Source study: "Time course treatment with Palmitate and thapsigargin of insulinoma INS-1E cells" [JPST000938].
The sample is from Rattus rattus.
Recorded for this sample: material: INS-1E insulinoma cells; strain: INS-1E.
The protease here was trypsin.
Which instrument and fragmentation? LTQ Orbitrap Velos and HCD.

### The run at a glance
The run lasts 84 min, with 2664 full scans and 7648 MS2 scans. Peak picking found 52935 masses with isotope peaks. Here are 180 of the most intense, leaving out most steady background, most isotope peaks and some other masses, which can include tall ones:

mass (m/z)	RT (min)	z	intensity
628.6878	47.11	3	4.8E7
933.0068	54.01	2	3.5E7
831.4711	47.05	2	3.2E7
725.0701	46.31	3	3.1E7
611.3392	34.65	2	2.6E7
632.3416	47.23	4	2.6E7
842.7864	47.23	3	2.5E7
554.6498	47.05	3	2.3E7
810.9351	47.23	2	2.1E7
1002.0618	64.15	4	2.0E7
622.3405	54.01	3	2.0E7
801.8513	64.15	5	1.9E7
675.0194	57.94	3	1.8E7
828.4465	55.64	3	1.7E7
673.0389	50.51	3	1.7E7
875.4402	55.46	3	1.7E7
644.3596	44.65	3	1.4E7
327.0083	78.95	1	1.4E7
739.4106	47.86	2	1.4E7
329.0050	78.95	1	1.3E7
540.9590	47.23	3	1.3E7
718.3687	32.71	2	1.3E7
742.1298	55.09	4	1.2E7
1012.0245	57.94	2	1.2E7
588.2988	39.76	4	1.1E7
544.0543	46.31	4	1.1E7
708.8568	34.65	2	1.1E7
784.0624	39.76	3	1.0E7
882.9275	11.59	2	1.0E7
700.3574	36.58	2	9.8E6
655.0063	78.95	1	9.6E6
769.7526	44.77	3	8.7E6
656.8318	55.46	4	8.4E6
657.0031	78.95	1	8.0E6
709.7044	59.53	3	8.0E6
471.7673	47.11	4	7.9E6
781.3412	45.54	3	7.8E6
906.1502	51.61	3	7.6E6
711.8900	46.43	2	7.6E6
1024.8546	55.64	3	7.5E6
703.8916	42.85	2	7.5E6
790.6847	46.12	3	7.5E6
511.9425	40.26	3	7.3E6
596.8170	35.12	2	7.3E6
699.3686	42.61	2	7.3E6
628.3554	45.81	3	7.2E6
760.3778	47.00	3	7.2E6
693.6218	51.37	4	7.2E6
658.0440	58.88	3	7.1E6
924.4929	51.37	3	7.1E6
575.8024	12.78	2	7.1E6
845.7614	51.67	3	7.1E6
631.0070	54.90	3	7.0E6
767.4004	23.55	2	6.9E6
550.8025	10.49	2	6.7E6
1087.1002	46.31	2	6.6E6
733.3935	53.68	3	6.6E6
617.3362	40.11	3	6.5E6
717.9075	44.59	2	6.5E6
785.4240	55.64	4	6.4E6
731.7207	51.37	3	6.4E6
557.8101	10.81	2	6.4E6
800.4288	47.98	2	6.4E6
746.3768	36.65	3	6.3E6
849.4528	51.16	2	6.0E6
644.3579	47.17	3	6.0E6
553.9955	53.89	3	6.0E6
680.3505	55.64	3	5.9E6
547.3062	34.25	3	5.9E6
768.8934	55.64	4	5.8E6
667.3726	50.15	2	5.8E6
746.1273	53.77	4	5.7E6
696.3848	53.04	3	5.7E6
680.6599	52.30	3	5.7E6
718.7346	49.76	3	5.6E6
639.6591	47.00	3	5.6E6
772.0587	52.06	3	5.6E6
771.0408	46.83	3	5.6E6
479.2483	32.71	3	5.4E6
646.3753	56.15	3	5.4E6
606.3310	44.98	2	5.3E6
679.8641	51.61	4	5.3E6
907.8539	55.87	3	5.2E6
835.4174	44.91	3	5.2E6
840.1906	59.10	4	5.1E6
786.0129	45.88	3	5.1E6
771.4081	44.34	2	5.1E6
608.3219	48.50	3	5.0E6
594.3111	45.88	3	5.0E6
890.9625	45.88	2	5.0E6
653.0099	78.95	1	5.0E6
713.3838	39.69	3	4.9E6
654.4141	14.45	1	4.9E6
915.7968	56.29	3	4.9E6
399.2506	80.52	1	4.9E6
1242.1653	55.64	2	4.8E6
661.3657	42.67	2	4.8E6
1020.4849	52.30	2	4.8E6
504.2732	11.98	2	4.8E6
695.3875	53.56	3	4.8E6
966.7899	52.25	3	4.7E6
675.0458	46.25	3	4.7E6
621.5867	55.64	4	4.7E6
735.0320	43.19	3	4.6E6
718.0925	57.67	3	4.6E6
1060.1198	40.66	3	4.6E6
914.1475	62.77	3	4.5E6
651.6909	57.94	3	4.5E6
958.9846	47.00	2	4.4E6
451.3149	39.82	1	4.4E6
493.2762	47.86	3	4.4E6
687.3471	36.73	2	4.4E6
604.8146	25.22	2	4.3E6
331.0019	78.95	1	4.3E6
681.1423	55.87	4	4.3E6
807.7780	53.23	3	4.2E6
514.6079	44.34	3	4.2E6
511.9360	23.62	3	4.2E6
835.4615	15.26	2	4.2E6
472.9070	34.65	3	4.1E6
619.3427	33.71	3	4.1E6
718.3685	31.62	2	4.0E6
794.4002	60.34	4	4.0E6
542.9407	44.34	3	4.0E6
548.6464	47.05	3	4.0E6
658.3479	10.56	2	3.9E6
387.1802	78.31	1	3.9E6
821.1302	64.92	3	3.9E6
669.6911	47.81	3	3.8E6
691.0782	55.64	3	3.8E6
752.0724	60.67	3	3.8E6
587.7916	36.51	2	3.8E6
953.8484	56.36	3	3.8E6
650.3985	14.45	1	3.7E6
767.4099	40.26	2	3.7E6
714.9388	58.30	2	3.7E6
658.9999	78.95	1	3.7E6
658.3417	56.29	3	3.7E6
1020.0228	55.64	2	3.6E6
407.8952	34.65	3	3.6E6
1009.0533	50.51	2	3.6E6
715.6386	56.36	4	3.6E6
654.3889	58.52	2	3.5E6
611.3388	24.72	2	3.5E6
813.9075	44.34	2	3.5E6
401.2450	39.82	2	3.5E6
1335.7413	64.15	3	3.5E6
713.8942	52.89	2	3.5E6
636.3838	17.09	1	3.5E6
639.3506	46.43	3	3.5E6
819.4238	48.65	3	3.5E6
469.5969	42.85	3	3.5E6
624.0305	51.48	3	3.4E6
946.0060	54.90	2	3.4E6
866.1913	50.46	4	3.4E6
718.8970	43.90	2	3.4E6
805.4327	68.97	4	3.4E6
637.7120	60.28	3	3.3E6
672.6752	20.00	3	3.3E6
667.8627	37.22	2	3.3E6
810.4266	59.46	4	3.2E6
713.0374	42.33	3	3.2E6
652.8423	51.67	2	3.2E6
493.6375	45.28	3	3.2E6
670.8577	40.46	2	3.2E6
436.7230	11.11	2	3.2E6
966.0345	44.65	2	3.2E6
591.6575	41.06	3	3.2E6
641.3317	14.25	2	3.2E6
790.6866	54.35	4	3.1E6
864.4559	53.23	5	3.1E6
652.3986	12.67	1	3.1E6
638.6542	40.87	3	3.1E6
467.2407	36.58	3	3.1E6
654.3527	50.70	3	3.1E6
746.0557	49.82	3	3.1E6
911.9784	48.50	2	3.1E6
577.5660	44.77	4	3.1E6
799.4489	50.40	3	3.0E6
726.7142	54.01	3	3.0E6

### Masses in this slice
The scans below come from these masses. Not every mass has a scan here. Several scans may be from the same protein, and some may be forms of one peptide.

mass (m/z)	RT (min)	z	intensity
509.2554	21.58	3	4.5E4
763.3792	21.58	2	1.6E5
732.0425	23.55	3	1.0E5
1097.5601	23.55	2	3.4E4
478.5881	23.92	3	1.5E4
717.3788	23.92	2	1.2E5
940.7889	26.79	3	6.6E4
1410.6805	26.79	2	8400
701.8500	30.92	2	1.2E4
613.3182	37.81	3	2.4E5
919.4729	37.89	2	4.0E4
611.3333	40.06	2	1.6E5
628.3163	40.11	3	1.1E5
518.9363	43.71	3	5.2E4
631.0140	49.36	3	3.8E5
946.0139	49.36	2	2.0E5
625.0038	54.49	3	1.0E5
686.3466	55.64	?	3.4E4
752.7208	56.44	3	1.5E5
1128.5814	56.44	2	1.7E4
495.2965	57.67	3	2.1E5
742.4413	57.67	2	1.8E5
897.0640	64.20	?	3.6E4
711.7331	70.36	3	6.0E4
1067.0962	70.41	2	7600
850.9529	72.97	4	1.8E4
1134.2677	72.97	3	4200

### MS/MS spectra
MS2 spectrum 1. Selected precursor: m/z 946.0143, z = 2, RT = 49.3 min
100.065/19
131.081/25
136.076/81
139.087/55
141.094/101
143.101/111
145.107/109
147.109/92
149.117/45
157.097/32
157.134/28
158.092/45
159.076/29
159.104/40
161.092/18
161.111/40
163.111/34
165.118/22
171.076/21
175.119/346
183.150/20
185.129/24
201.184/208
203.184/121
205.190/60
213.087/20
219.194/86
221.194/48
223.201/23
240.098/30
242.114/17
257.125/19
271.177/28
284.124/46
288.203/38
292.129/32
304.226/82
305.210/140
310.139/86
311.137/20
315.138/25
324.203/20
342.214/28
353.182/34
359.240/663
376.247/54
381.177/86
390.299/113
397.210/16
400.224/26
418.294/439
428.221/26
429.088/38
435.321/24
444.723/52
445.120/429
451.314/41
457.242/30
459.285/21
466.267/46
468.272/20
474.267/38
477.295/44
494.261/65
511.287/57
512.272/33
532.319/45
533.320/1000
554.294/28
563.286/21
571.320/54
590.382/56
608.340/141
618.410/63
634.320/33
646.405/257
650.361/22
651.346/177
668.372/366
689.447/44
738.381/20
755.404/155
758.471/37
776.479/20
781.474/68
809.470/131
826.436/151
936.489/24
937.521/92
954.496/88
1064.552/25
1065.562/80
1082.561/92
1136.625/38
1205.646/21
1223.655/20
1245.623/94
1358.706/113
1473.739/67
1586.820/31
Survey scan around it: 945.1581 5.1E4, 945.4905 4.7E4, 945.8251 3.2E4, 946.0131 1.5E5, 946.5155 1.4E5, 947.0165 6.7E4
First choice: (+304.21)-IDLYQQASPPDALR
Est. probability: 99%
Source protein: Protein PRRC2A (Prrc2a, Q6MG48, Rattus norvegicus)
Ion assignments: b2+ at 533.320, y3+ at 359.240, b1+ at 418.294, y6+ at 668.372, y1+ at 175.119, b3+ at 646.405, y6-NH3+ at 651.346, y7+ at 755.404, y8+ at 826.436, cleaved tag at 305.210, b4+ at 809.470, a1+ at 390.299, y12+ at 1358.706, y11+ at 1245.623, y10+ at 1082.561, b5+ at 937.521, y9+ at 954.496, int(PPD) at 310.139, int(PPDA) at 381.177, Y immonium at 136.076, a4+ at 781.474, y13+ at 1473.739, int(PPDAL) at 494.261, a3+ at 618.410, y5+ at 571.320, int(PDA) at 284.124, y1-NH3+ at 158.092, y4+ at 474.267, y2+ at 288.203, b7+ at 1136.625, int(ASPP) at 353.182, int(YQ) at 292.129, y4-NH3+ at 457.242, int(AS) at 159.076, y3-NH3+ at 342.214, int(AL-CO) at 157.134, y5-NH3+ at 554.294, y2-NH3+ at 271.177, y10-H2O+ at 1064.552, int(AS-CO) at 131.081, int(AL) at 185.129, y9-H2O+ at 936.489, y6-H2O+ at 650.361, b8-H2O+ at 1205.646, y7-NH3+ at 738.381, b8+ at 1223.655, int(PPD) 13C at 311.137, int(PD) at 213.087, int(QQ) at 257.125, int(PDAL) at 397.210

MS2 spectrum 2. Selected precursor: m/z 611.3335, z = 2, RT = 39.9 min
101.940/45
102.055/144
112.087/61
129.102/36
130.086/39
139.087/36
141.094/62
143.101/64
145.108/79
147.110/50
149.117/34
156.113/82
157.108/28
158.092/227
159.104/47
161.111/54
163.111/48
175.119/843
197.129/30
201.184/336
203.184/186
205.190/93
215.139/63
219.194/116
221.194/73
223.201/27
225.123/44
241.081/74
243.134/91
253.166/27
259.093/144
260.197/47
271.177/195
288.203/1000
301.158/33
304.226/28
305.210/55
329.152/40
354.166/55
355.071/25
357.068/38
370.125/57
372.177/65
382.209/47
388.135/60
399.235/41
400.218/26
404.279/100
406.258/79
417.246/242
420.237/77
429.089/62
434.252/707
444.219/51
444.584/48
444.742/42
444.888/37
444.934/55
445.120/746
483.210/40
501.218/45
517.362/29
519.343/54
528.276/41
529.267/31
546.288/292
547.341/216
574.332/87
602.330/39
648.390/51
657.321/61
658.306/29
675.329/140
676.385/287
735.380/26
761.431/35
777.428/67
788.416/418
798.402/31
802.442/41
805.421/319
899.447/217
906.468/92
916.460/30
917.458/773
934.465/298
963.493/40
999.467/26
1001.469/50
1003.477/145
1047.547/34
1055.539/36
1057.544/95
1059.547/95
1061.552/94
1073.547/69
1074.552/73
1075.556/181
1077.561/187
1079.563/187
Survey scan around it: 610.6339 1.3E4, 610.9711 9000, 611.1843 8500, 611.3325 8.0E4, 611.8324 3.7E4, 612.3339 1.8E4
First choice: (+304.21)-ELEEELR
Est. probability: 85%
Other candidates: (+304.21)-EIEEELR (10%)
These differ only by I and L, which have the same mass.
Source protein: C-Jun-amino-terminal kinase-interacting protein 4 (Spag9, A0A0G2K6E8, Rattus norvegicus)
Ion assignments for the leading candidate: y2+ at 288.203, y1+ at 175.119, b1+ at 434.252, y6+ at 788.416, b4+ at 805.421, b5+ at 934.465, y4+ at 546.288, b3+ at 676.385, y3+ at 417.246, y1-NH3+ at 158.092, b2+ at 547.341, y2-NH3+ at 271.177, int(EE) at 259.093, E immonium at 102.055, y5+ at 675.329, a5+ at 906.468, int(LE) at 243.134, a1+ at 406.258, int(EE-H2O) at 241.081, a4+ at 777.428, int(LEE) at 372.177, int(LE-CO) at 215.139, R-NH3 immonium at 112.087, y5-H2O+ at 657.321, int(EEE) at 388.135, int(EEE-H2O) at 370.125, cleaved tag at 305.210, int(LEE-H2O) at 354.166, a2+ at 519.343, a3+ at 648.390, int(LEEE) at 501.218, int(LE-H2O) at 225.123, y4-H2O+ at 528.276, y3-H2O+ at 399.235, p-H2O++ at 602.330, b6+ at 1047.547, y4-NH3+ at 529.267, b5-H2O+ at 916.460, y5-NH3+ at 658.306, y1-H2O+ at 157.108, y3-NH3+ at 400.218

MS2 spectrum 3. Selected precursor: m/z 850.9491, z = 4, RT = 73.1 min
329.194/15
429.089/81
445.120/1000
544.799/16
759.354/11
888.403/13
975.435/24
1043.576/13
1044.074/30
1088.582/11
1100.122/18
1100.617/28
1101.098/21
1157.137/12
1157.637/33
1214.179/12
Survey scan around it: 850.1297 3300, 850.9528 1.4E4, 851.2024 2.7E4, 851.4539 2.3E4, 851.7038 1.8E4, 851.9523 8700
First choice: (+304.21)-LLAENNEIISNIRDSVINLSESVEDGPR
Est. probability: 90%
Source protein: Alpha-mannosidase 2 (Man2a1, P28494, Rattus norvegicus)
Ion assignments: b16++ 13C at 1044.074, b17++ 13C at 1100.617, y9+ at 975.435, b17++ at 1100.122, y3+ at 329.194, b16++ at 1043.576, y8+ at 888.403, b18++ at 1157.137, y7+ at 759.354, b7+ at 1088.582

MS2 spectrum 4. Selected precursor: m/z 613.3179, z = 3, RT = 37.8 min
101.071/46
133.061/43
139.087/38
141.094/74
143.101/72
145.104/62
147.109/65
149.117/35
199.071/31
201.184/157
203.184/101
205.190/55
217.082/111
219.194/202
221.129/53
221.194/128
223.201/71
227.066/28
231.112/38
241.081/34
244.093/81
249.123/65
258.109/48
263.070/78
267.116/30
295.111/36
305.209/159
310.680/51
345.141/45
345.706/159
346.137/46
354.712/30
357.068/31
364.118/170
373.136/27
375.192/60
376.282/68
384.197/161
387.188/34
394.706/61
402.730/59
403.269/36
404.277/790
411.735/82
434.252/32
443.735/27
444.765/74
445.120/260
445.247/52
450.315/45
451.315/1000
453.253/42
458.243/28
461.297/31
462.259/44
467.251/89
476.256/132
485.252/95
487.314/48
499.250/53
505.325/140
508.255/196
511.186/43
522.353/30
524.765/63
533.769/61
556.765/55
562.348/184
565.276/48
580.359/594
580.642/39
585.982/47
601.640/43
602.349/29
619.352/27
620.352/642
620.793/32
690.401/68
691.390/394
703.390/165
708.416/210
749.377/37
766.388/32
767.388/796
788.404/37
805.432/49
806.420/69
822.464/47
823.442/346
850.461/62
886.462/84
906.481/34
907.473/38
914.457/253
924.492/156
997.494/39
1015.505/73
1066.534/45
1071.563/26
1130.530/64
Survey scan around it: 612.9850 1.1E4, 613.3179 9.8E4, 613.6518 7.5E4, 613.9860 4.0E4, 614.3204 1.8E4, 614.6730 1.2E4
First choice: (+304.21)-VTDM(+15.99)FTDQEK(+304.21)
Est. probability: 99%
Source protein: Coiled-coil domain-containing protein 90B, mitochondrial (Ccdc90b, Q4V897, Rattus norvegicus)
Ion assignments: y1+ at 451.315, b4+ at 767.388, b1+ at 404.277, b3+ at 620.352, y2+ at 580.359, y3-NH3+ at 691.390, y4+ at 823.442, b5+ at 914.457, y3+ at 708.416, y2-H2O+ at 562.348, int(TDM(+15.99)) at 364.118, b4-CH4SO+ at 703.390, y3-H2O++ at 345.706, cleaved tag at 305.209, y5+ at 924.492, b2+ at 505.325, int(TD) at 217.082, a5+ at 886.462, int(DQ) at 244.093, int(DM(+15.99)) at 263.070, b6+ at 1015.505, y4-NH3+ at 806.420, a1+ at 376.282, y3-H2O+ at 690.401, int(FT) at 249.123, b7+ at 1130.530, b5-CH4SO+ at 850.461, int(FT-CO) at 221.129, y4-H2O+ at 805.432, int(QE) at 258.109, b2-H2O+ at 487.314, Q immonium at 101.071, int(TDQ) at 345.141, b7-CH4SO+ at 1066.534, int(TDM(+15.99)F) at 511.186, b6-H2O+ at 997.494, int(FT-H2O) at 231.112, y5-H2O+ 13C at 907.473, b4-H2O+ at 749.377, int(M(+15.99)F) at 295.111, y5-H2O+ at 906.481, int(TD-H2O) at 199.071, y3++ at 354.712, int(M(+15.99)F-CO) at 267.116, b3-H2O+ at 602.349, int(DQE) at 373.136, y6+ at 1071.563

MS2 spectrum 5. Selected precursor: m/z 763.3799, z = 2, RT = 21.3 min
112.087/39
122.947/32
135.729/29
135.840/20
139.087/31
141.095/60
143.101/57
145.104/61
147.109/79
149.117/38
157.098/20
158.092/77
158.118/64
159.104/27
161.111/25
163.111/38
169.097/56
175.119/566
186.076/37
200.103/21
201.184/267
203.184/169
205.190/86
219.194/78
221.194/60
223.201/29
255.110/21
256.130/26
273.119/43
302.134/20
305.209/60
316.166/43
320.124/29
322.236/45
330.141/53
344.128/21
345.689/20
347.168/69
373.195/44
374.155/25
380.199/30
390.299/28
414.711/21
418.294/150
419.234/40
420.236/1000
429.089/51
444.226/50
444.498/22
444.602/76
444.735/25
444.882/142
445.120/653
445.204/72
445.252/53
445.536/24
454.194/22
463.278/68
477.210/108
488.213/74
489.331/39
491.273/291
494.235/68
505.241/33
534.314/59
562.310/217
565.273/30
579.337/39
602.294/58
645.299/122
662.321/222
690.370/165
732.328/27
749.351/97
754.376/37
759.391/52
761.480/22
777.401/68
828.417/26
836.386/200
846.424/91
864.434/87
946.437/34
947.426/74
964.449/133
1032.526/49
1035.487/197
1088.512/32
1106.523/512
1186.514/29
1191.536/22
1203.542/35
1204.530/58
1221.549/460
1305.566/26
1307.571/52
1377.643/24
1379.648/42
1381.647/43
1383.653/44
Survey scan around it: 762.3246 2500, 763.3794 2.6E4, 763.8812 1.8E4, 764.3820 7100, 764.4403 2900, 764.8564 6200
First choice: (+304.21)-DAAQSSPAFGDR
Est. probability: 99%
Source protein: Delta-aminolevulinic acid dehydratase (Alad, P06214, Rattus norvegicus)
Ion assignments: b1+ at 420.236, y1+ at 175.119, y11+ at 1106.523, b2+ at 491.273, y6+ at 662.321, b3+ at 562.310, y8+ at 836.386, y10+ at 1035.487, b4+ at 690.370, y9+ at 964.449, y6-NH3+ at 645.299, y4-NH3+ at 477.210, y7+ at 749.351, b6-H2O+ at 846.424, b6+ at 864.434, y1-NH3+ at 158.092, y9-NH3+ at 947.426, int(PAFGD) at 488.213, y3+ at 347.168, y4+ at 494.235, a2+ at 463.278, b5+ at 777.401, cleaved tag at 305.209, a3+ at 534.314, int(PA) at 169.097, y3-NH3+ at 330.141, b5-H2O+ at 759.391, b8+ at 1032.526, y2-NH3+ at 273.119, int(PAF) at 316.166, R-NH3 immonium at 112.087, p-H2O++ at 754.376, y9-H2O+ at 946.437, y11-H2O+ at 1088.512, y5+ at 565.273, int(FGD) at 320.124, y7-NH3+ at 732.328, int(SPA) at 256.130, int(AQ) at 200.103

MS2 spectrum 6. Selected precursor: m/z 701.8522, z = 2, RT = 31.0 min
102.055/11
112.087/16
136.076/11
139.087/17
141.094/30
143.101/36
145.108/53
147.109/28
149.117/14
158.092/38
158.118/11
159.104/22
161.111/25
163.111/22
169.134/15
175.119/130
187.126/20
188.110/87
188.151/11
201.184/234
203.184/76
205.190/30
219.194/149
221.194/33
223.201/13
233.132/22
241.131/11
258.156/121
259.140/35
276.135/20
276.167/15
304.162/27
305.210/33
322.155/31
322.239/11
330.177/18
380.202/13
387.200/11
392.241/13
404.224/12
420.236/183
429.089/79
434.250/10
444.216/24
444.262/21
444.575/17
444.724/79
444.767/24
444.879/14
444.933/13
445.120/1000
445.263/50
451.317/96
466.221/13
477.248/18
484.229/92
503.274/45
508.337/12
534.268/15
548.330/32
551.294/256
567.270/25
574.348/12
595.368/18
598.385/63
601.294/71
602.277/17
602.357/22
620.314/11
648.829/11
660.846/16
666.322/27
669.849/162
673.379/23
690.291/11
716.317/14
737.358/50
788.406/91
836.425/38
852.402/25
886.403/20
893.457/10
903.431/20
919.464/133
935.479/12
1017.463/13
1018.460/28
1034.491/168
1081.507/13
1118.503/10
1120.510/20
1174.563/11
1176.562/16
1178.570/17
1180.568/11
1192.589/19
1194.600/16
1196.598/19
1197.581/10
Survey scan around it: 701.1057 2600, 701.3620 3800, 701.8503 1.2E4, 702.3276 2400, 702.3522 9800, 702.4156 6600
First choice: (+304.21)-DM(+15.99)VADFQTR
Est. probability: 99%
Source protein: Chromatin-remodeling ATPase INO80 (Ino80, D4A6Q6, Rattus norvegicus)
Ion assignments: y4+ at 551.294, b1+ at 420.236, p-CH4SO++ at 669.849, y8-CH4SO+ at 919.464, y1+ at 175.119, y2-H2O+ at 258.156, b5-CH4SO+ at 788.406, b4+ at 737.358, b2-CH4SO+ at 503.274, y7+ at 836.425, y1-NH3+ at 158.092, y2-NH3+ at 259.140, cleaved tag at 305.210, b5+ at 852.402, b2+ at 567.270, b4-CH4SO+ at 673.379, R-NH3 immonium at 112.087, y2+ at 276.167, y4-NH3+ at 534.268, a1+ at 392.241, y3+ at 404.224, b6-CH4SO+ at 935.479, y3-NH3+ at 387.200

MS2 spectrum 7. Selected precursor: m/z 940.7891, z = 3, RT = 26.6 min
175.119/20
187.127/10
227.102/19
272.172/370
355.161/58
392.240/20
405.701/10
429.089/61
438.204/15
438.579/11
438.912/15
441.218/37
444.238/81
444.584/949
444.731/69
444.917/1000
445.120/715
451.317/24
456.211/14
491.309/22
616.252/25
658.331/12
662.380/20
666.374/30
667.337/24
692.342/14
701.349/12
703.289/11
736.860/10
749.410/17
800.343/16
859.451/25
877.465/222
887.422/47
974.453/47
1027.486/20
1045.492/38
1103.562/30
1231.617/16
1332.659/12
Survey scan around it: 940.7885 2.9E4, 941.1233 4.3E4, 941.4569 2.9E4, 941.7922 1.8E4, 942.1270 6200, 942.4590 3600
First choice: (+304.21)-SVGNSQPEQTSAGEVASPQSSTDPR
Est. probability: 99%
Source protein: Nuclear receptor binding SET domain protein 3 (Nsd3, A0A0G2K001, Rattus norvegicus)
Ion assignments: y2+ at 272.172, b6+ at 877.465, int(QPE) at 355.161, y9+ at 974.453, y8+ at 887.422, y10+ at 1045.492, b8+ at 1103.562, b6-H2O+ at 859.451, int(PQSSTD) at 616.252, b2+ at 491.309, y10-H2O+ at 1027.486, b1+ at 392.240, y1+ at 175.119, b4+ at 662.380, b5+ at 749.410, b9+ at 1231.617, int(PEQT) at 456.211, b10+ at 1332.659

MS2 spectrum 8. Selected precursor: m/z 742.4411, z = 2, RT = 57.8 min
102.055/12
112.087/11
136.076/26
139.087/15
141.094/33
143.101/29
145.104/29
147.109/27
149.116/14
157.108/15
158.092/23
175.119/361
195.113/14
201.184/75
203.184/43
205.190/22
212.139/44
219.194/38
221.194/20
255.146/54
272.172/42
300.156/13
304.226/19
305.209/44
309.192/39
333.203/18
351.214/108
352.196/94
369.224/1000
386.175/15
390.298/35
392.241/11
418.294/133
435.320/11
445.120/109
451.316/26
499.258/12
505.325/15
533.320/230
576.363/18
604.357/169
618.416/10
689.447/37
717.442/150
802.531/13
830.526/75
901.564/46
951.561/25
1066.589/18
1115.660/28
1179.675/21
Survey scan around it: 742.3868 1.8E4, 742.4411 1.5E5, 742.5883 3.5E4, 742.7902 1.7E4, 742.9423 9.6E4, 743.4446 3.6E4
First choice: (+304.21)-IDALLAVDPPR
Est. probability: 99%
Source protein: Motor neuron and pancreas homeobox 1 (Mnx1, M0R6D8, Rattus norvegicus)
Ion assignments: y3+ at 369.224, y1+ at 175.119, b2+ at 533.320, b3+ at 604.357, b4+ at 717.442, b1+ at 418.294, y3-H2O+ at 351.214, y3-NH3+ at 352.196, b5+ at 830.526, y2-NH3+ at 255.146, b6+ at 901.564, cleaved tag at 305.209, y2+ at 272.172, a4+ at 689.447, a1+ at 390.298, b8+ at 1115.660, y9+ at 951.561, y1-NH3+ at 158.092, y10+ at 1066.589, a3+ at 576.363, a2+ at 505.325, y1-H2O+ at 157.108, int(PP) at 195.113, int(DAL) at 300.156, a5+ at 802.531, R-NH3 immonium at 112.087

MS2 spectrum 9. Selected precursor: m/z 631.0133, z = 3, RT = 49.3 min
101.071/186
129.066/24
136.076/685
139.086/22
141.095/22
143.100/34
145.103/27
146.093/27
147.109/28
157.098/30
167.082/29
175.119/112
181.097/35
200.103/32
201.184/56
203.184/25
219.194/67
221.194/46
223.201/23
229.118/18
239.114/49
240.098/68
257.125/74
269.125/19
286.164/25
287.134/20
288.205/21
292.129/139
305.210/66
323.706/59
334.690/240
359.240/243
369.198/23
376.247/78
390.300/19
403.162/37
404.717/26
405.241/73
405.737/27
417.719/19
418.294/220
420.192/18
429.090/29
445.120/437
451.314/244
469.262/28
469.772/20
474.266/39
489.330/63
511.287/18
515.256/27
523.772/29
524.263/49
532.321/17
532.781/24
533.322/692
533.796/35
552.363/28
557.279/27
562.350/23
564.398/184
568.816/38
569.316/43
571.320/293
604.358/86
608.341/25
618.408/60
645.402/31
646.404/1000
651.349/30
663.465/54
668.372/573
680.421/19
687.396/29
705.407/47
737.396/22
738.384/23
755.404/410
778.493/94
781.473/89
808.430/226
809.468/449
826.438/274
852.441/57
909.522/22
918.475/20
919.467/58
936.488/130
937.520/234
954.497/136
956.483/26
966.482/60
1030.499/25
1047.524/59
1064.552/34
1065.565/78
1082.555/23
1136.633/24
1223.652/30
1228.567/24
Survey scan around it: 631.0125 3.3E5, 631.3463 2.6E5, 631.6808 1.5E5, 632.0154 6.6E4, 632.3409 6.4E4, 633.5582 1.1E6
Same neutral mass as scan 1, in a different charge state and at about the same time. The peaks in common include that scan's y3+, y4+, y5+, y6+, y7+, y8+, y9+ and y10+.
First choice: (+304.21)-IDLYQQASPPDALR
Est. probability: 99%
Source protein: Protein PRRC2A (Prrc2a, Q6MG48, Rattus norvegicus)
Ion assignments: b3+ at 646.404, b2+ at 533.322, Y immonium at 136.076, y6+ at 668.372, b4+ at 809.468, y7+ at 755.404, y5+ at 571.320, y8+ at 826.438, y3+ at 359.240, y6++ at 334.690, b5+ at 937.520, y8-H2O+ at 808.430, b1+ at 418.294, Q immonium at 101.071, int(YQ) at 292.129, y9+ at 954.497, y9-H2O+ at 936.488, y1+ at 175.119, a4+ at 781.473, int(QQ) at 257.125, cleaved tag at 305.210, a3+ at 618.408, y4+ at 474.266, y10-H2O+ at 1064.552, int(QA) at 200.103, b8+ at 1223.652, y6-NH3+ at 651.349, y8-H2O++ at 404.717, y5++ at 286.164, b7+ at 1136.633, y10-H2O++ at 532.781, y10+ at 1082.555, y7-H2O++ at 369.198, y7-NH3+ at 738.384, a5+ at 909.522, y2+ at 288.205, int(QAS) at 287.134, a1+ at 390.300, int(QAS-H2O) at 269.125, int(DL) at 229.118, int(YQQ) at 420.192
Probable co-eluting peptide: (+304.21)-ALDTM(+15.99)NFDVIK(+304.21), 3+, precursor 631.02. Ions: y1+ at 451.314, b2+ at 489.330, y2+ at 564.398, b3+ at 604.358, y3+ at 663.465, b4+ at 705.407, y4+ at 778.493, b5+ at 852.441, b6+ at 966.482, b8+ at 1228.567

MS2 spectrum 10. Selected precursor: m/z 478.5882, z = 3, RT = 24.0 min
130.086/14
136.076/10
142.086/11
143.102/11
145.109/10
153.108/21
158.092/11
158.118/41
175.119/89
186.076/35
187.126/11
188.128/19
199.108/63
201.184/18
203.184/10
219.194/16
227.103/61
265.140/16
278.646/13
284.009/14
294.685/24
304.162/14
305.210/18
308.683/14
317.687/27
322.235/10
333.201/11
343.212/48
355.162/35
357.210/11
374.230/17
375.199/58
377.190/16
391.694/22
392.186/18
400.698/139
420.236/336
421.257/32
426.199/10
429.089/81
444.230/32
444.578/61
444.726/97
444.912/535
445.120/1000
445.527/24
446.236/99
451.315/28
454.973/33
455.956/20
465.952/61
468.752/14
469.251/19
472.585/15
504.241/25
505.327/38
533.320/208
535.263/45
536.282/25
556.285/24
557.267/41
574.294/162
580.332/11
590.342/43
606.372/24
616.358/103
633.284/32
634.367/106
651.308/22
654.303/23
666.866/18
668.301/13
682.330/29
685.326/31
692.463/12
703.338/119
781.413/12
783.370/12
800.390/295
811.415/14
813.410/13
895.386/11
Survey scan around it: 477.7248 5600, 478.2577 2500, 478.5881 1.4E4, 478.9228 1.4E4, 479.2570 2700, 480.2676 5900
First choice: (+304.21)-DLTPEQAAER
Est. probability: 99%
Source protein: Galactose-1-phosphate uridylyltransferase (Galt, P43424, Rattus norvegicus)
Ion assignments: b1+ at 420.236, y7+ at 800.390, b2+ at 533.320, y5+ at 574.294, y7++ at 400.698, y6+ at 703.338, b3+ at 634.367, b3-H2O+ at 616.358, y4+ at 446.236, y1+ at 175.119, y3+ at 375.199, y5-NH3+ at 557.267, a2+ at 505.327, int(PEQ) at 355.162, y6-H2O+ at 685.326, y5-H2O+ at 556.285, a3+ at 606.372, y7-H2O++ at 391.694, y7-NH3++ at 392.186, cleaved tag at 305.210, p-H2O+++ at 472.585, y2+ at 304.162, y5-H2O++ at 278.646, y7-NH3+ at 783.370, y1-NH3+ at 158.092, int(PEQA) at 426.199

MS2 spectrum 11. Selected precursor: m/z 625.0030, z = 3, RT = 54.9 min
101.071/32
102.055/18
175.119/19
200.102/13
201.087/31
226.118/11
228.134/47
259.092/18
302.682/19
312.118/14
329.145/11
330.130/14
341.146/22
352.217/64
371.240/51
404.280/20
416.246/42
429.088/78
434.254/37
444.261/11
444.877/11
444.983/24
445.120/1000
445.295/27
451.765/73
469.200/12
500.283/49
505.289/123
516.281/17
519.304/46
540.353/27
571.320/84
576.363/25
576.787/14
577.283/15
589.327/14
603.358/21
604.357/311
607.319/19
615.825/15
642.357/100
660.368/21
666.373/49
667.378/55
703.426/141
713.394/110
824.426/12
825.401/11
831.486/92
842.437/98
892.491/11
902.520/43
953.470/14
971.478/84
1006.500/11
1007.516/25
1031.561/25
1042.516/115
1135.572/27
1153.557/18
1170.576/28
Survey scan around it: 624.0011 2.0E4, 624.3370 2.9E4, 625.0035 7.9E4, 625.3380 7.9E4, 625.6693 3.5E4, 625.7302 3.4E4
First choice: (+304.21)-EAVVQAEEAAAEIT(-18.01)R
Est. probability: 85%
Other candidates: other (15%)
Source protein: Nucleolar protein 56 (Nop56, F7FCF9, Rattus norvegicus)
Ion assignments: b3+ at 604.357, b4+ at 703.426, b2+ at 505.289, y10+ at 1042.516, y7+ at 713.394, y6+ at 642.357, y8+ at 842.437, b5+ at 831.486, y9+ at 971.478, y5+ at 571.320, y3+ at 371.240, y4+ at 500.283, int(VQ) at 228.134, b6+ at 902.520, b1+ at 434.254, Q immonium at 101.071, int(AE) at 201.087, y11+ at 1170.576, a3+ at 576.363, b7+ at 1031.561, y1+ at 175.119, E immonium at 102.055, int(EE) at 259.092, y11-NH3+ at 1153.557, y11-NH3++ at 577.283, y9-H2O+ at 953.470, int(AEE-H2O) at 312.118, y11-H2O++ at 576.787, int(AEE) at 330.130, int(QA) at 200.102, y8-H2O+ at 824.426, int(QAE) at 329.145

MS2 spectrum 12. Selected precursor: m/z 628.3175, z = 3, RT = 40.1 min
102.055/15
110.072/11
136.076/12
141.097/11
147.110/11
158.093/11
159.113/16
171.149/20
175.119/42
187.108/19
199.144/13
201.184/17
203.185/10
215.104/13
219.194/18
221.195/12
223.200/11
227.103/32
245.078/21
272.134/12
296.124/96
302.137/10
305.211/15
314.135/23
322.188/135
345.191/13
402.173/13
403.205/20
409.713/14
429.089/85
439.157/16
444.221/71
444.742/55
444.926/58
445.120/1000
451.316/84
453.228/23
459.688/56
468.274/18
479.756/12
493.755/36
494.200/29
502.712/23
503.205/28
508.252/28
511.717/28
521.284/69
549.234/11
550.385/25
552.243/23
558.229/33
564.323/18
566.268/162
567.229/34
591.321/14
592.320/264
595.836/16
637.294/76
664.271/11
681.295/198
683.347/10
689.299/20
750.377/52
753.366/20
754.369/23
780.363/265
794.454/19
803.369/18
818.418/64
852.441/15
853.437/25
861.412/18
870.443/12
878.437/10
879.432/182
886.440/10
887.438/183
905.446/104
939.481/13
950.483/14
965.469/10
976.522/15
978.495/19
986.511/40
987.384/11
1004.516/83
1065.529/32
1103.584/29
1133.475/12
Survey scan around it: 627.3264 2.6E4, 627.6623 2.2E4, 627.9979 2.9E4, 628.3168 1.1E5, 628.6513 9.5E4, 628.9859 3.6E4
First choice: (+304.21)-SEAPESVVVDYNNR
Est. probability: 99%
Source protein: Zinc finger and BTB domain-containing protein 10 (Zbtb10, Q9WTY8, Rattus norvegicus)
Ion assignments: y6+ at 780.363, b3+ at 592.320, y5+ at 681.295, b6-H2O+ at 887.438, y7+ at 879.432, y4+ at 566.268, b6+ at 905.446, int(PES-H2O) at 296.124, b7+ at 1004.516, b2+ at 521.284, b5+ at 818.418, y1+ at 175.119, b7-H2O+ at 986.511, int(PE) at 227.103, y9+ at 1065.529, b8+ at 1103.584, int(PES) at 314.135, y3+ at 403.205, int(VV-CO) at 171.149, y8+ at 978.495, int(SV) at 187.108, y7-H2O+ at 861.412, a3+ at 564.323, int(SV-CO) at 159.113, a7+ at 976.522, E immonium at 102.055, cleaved tag at 305.211, int(VV) at 199.144, int(VD) at 215.104, Y immonium at 136.076, y2-NH3+ at 272.134, y4-NH3+ at 549.234, y5-NH3+ at 664.271, y1-NH3+ at 158.093

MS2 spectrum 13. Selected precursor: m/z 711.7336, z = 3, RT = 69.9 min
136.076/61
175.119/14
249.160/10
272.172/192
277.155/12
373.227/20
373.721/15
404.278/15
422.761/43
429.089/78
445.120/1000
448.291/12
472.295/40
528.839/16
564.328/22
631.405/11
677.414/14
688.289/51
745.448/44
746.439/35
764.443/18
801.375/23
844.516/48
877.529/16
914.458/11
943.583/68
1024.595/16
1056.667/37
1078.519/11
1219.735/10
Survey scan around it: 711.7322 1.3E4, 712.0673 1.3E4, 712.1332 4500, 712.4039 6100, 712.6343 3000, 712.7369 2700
First choice: (+304.21)-VLNNVVIYLLGDEDPR
Est. probability: 99%
Source protein: Huntingtin (Htt, P51111, Rattus norvegicus)
Ion assignments: y2+ at 272.172, b6+ at 943.583, Y immonium at 136.076, y6+ at 688.289, b5+ at 844.516, b4+ at 745.448, b7+ at 1056.667, b4+ 13C at 746.439, y7+ at 801.375, b1+ at 404.278, y1+ at 175.119, b3+ at 631.405, y8+ at 914.458, b8+ at 1219.735

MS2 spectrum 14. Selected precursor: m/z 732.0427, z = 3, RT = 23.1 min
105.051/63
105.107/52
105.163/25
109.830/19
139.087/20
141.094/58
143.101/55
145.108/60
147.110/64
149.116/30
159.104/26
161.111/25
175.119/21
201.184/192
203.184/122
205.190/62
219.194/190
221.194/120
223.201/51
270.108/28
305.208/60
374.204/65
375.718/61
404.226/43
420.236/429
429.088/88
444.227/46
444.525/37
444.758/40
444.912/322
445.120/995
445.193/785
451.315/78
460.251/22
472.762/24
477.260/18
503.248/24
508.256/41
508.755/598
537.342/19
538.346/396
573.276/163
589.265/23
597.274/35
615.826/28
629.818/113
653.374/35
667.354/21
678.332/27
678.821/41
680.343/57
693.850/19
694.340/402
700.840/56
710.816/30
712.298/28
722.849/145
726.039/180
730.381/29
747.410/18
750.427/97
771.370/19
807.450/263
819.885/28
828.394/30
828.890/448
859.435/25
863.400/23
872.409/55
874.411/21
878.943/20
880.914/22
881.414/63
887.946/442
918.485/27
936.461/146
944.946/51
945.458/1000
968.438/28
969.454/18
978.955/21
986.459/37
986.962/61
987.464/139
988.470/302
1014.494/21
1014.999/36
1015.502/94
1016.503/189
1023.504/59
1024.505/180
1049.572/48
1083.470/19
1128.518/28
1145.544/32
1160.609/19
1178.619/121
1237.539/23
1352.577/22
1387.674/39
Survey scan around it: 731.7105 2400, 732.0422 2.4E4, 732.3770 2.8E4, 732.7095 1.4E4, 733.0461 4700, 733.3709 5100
First choice: (+304.21)-DGGGRGPDELEGPDSK(+304.21)
Est. probability: 99%
Source protein: Protein PRRC2A (Prrc2a, Q6MG48, Rattus norvegicus)
Ion assignments: b8++ at 508.755, b14++ at 828.890, y15++ at 887.946, b1+ at 420.236, b11++ at 694.340, y2+ at 538.346, y5+ at 807.450, b8+ at 1016.503, p-H2O+++ at 726.039, b9++ at 573.276, b12++ at 722.849, y8+ at 1178.619, b10++ at 629.818, y4+ at 750.427, y1+ at 451.315, b5++ at 374.204, y4++ at 375.718, cleaved tag at 305.208, b15++ at 872.409, y7+ at 1049.572, y5++ at 404.226, b11+ at 1387.674, y3+ at 653.374, b9+ at 1145.544, b5-NH3+ at 730.381, b9-NH3+ at 1128.518, b14-H2O++ at 819.885, int(GPD) at 270.108, y6-H2O+ at 918.485, y14++ at 859.435, b15-H2O++ at 863.400, y15-H2O++ at 878.943, y8-H2O+ at 1160.609, b13++ at 771.370, b5+ at 747.410, b2+ at 477.260

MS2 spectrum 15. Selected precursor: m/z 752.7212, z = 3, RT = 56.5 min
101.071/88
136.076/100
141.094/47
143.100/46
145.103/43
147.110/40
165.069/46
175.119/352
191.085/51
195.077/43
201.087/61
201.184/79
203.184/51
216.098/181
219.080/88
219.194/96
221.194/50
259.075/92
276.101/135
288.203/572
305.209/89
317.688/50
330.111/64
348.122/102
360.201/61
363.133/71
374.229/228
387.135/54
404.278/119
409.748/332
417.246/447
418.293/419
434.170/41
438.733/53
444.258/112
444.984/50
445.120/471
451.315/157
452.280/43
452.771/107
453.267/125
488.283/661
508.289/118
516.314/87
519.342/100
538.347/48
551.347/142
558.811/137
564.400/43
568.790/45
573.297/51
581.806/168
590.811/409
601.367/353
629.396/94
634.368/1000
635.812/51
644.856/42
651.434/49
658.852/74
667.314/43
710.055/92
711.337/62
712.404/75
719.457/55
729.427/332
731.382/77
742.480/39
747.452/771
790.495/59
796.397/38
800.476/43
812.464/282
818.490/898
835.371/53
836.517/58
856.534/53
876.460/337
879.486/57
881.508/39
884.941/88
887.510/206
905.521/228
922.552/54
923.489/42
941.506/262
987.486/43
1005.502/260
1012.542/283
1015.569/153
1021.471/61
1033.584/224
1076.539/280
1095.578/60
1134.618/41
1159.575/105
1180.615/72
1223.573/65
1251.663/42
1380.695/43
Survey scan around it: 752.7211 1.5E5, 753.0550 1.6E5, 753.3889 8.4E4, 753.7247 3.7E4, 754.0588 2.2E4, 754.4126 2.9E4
First choice: (+304.21)-LTDLASQM(+15.99)AEM(+15.99)QLAELR
Est. probability: 99%
Source protein: SPATS2-like protein (Spats2l, Q5U2T3, Rattus norvegicus)
Ion assignments: b3+ at 634.368, b5+ at 818.490, b4+ at 747.452, y4+ at 488.283, y2+ at 288.203, y3+ at 417.246, b1+ at 418.293, y5+ at 601.367, y1+ at 175.119, y7+ at 876.460, y6+ at 729.427, y9-CH4SO+ at 1012.542, y7-CH4SO+ at 812.464, y9+ at 1076.539, y8-CH4SO+ at 941.506, y8+ at 1005.502, b6+ at 905.521, b7+ at 1033.584, b6-H2O+ at 887.510, int(SQ) at 216.098, b7-H2O+ at 1015.569, int(QM(+15.99)) at 276.101, y10-CH4SO+ at 1159.575, int(M(+15.99)AE) at 348.122, b2+ at 519.342, cleaved tag at 305.209, int(M(+15.99)A) at 219.080, Q immonium at 101.071, p-CH4SO+++ at 731.382, y6-NH3+ at 712.404, b8+ at 1180.615, int(SQM(+15.99)) at 363.133, y10+ at 1223.573, int(M(+15.99)AE-H2O) at 330.111, int(AE) at 201.087, a5+ at 790.495, a4+ at 719.457, y7++ at 438.733, int(M(+15.99)A-CO) at 191.085, y8-H2O+ at 987.486, b10+ at 1380.695, y11-H2O++ at 667.314, b5-H2O+ at 800.476, b9+ at 1251.663, int(ASQM(+15.99)) at 434.170

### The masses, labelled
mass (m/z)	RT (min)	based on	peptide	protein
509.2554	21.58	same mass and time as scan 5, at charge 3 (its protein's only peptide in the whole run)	(+304.21)-DAAQSSPAFGDR	Alad (rests on one peptide)
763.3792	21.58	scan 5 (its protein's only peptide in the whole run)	(+304.21)-DAAQSSPAFGDR	Alad (rests on one peptide)
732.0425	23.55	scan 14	(+304.21)-DGGGRGPDELEGPDSK(+304.21)	Prrc2a
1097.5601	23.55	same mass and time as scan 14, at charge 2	(+304.21)-DGGGRGPDELEGPDSK(+304.21)	Prrc2a
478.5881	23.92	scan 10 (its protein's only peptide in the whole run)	(+304.21)-DLTPEQAAER	Galt (rests on one peptide)
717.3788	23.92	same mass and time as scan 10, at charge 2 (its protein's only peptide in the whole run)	(+304.21)-DLTPEQAAER	Galt (rests on one peptide)
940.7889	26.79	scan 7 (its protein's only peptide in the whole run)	(+304.21)-SVGNSQPEQTSAGEVASPQSSTDPR	Nsd3 (rests on one peptide)
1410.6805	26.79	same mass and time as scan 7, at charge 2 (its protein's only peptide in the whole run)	(+304.21)-SVGNSQPEQTSAGEVASPQSSTDPR	Nsd3 (rests on one peptide)
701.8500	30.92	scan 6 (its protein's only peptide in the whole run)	(+304.21)-DM(+15.99)VADFQTR	Ino80 (rests on one peptide)
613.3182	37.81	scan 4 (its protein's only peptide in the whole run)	(+304.21)-VTDM(+15.99)FTDQEK(+304.21)	Ccdc90b (rests on one peptide)
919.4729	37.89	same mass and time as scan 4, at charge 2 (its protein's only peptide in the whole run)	(+304.21)-VTDM(+15.99)FTDQEK(+304.21)	Ccdc90b (rests on one peptide)
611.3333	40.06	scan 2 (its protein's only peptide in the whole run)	(+304.21)-ELEEELR	Spag9 (rests on one peptide)
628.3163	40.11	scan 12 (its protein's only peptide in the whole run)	(+304.21)-SEAPESVVVDYNNR	Zbtb10 (rests on one peptide)
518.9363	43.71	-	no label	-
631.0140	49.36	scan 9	(+304.21)-IDLYQQASPPDALR	Prrc2a
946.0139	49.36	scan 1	(+304.21)-IDLYQQASPPDALR	Prrc2a
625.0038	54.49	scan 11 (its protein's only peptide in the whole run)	(+304.21)-EAVVQAEEAAAEIT(-18.01)R	Nop56 (rests on one peptide)
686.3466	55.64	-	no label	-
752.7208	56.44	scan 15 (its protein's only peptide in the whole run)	(+304.21)-LTDLASQM(+15.99)AEM(+15.99)QLAELR	Spats2l (rests on one peptide)
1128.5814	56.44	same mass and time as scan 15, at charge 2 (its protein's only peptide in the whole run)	(+304.21)-LTDLASQM(+15.99)AEM(+15.99)QLAELR	Spats2l (rests on one peptide)
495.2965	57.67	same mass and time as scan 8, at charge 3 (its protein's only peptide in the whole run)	(+304.21)-IDALLAVDPPR	Mnx1 (rests on one peptide)
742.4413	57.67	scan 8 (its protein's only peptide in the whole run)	(+304.21)-IDALLAVDPPR	Mnx1 (rests on one peptide)
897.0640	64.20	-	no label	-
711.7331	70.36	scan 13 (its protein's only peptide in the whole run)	(+304.21)-VLNNVVIYLLGDEDPR	Htt (rests on one peptide)
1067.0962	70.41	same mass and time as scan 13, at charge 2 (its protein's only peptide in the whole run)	(+304.21)-VLNNVVIYLLGDEDPR	Htt (rests on one peptide)
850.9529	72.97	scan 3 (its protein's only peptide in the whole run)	(+304.21)-LLAENNEIISNIRDSVINLSESVEDGPR	Man2a1 (rests on one peptide)
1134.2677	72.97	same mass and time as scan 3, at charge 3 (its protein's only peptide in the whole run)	(+304.21)-LLAENNEIISNIRDSVINLSESVEDGPR	Man2a1 (rests on one peptide)

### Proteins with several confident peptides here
- Scans 1, 9 and 14: 2 peptides of Protein PRRC2A (Prrc2a, Q6MG48, Rattus norvegicus). These scans cover residues 209-224 and 2110-2123 of its 2161 residues.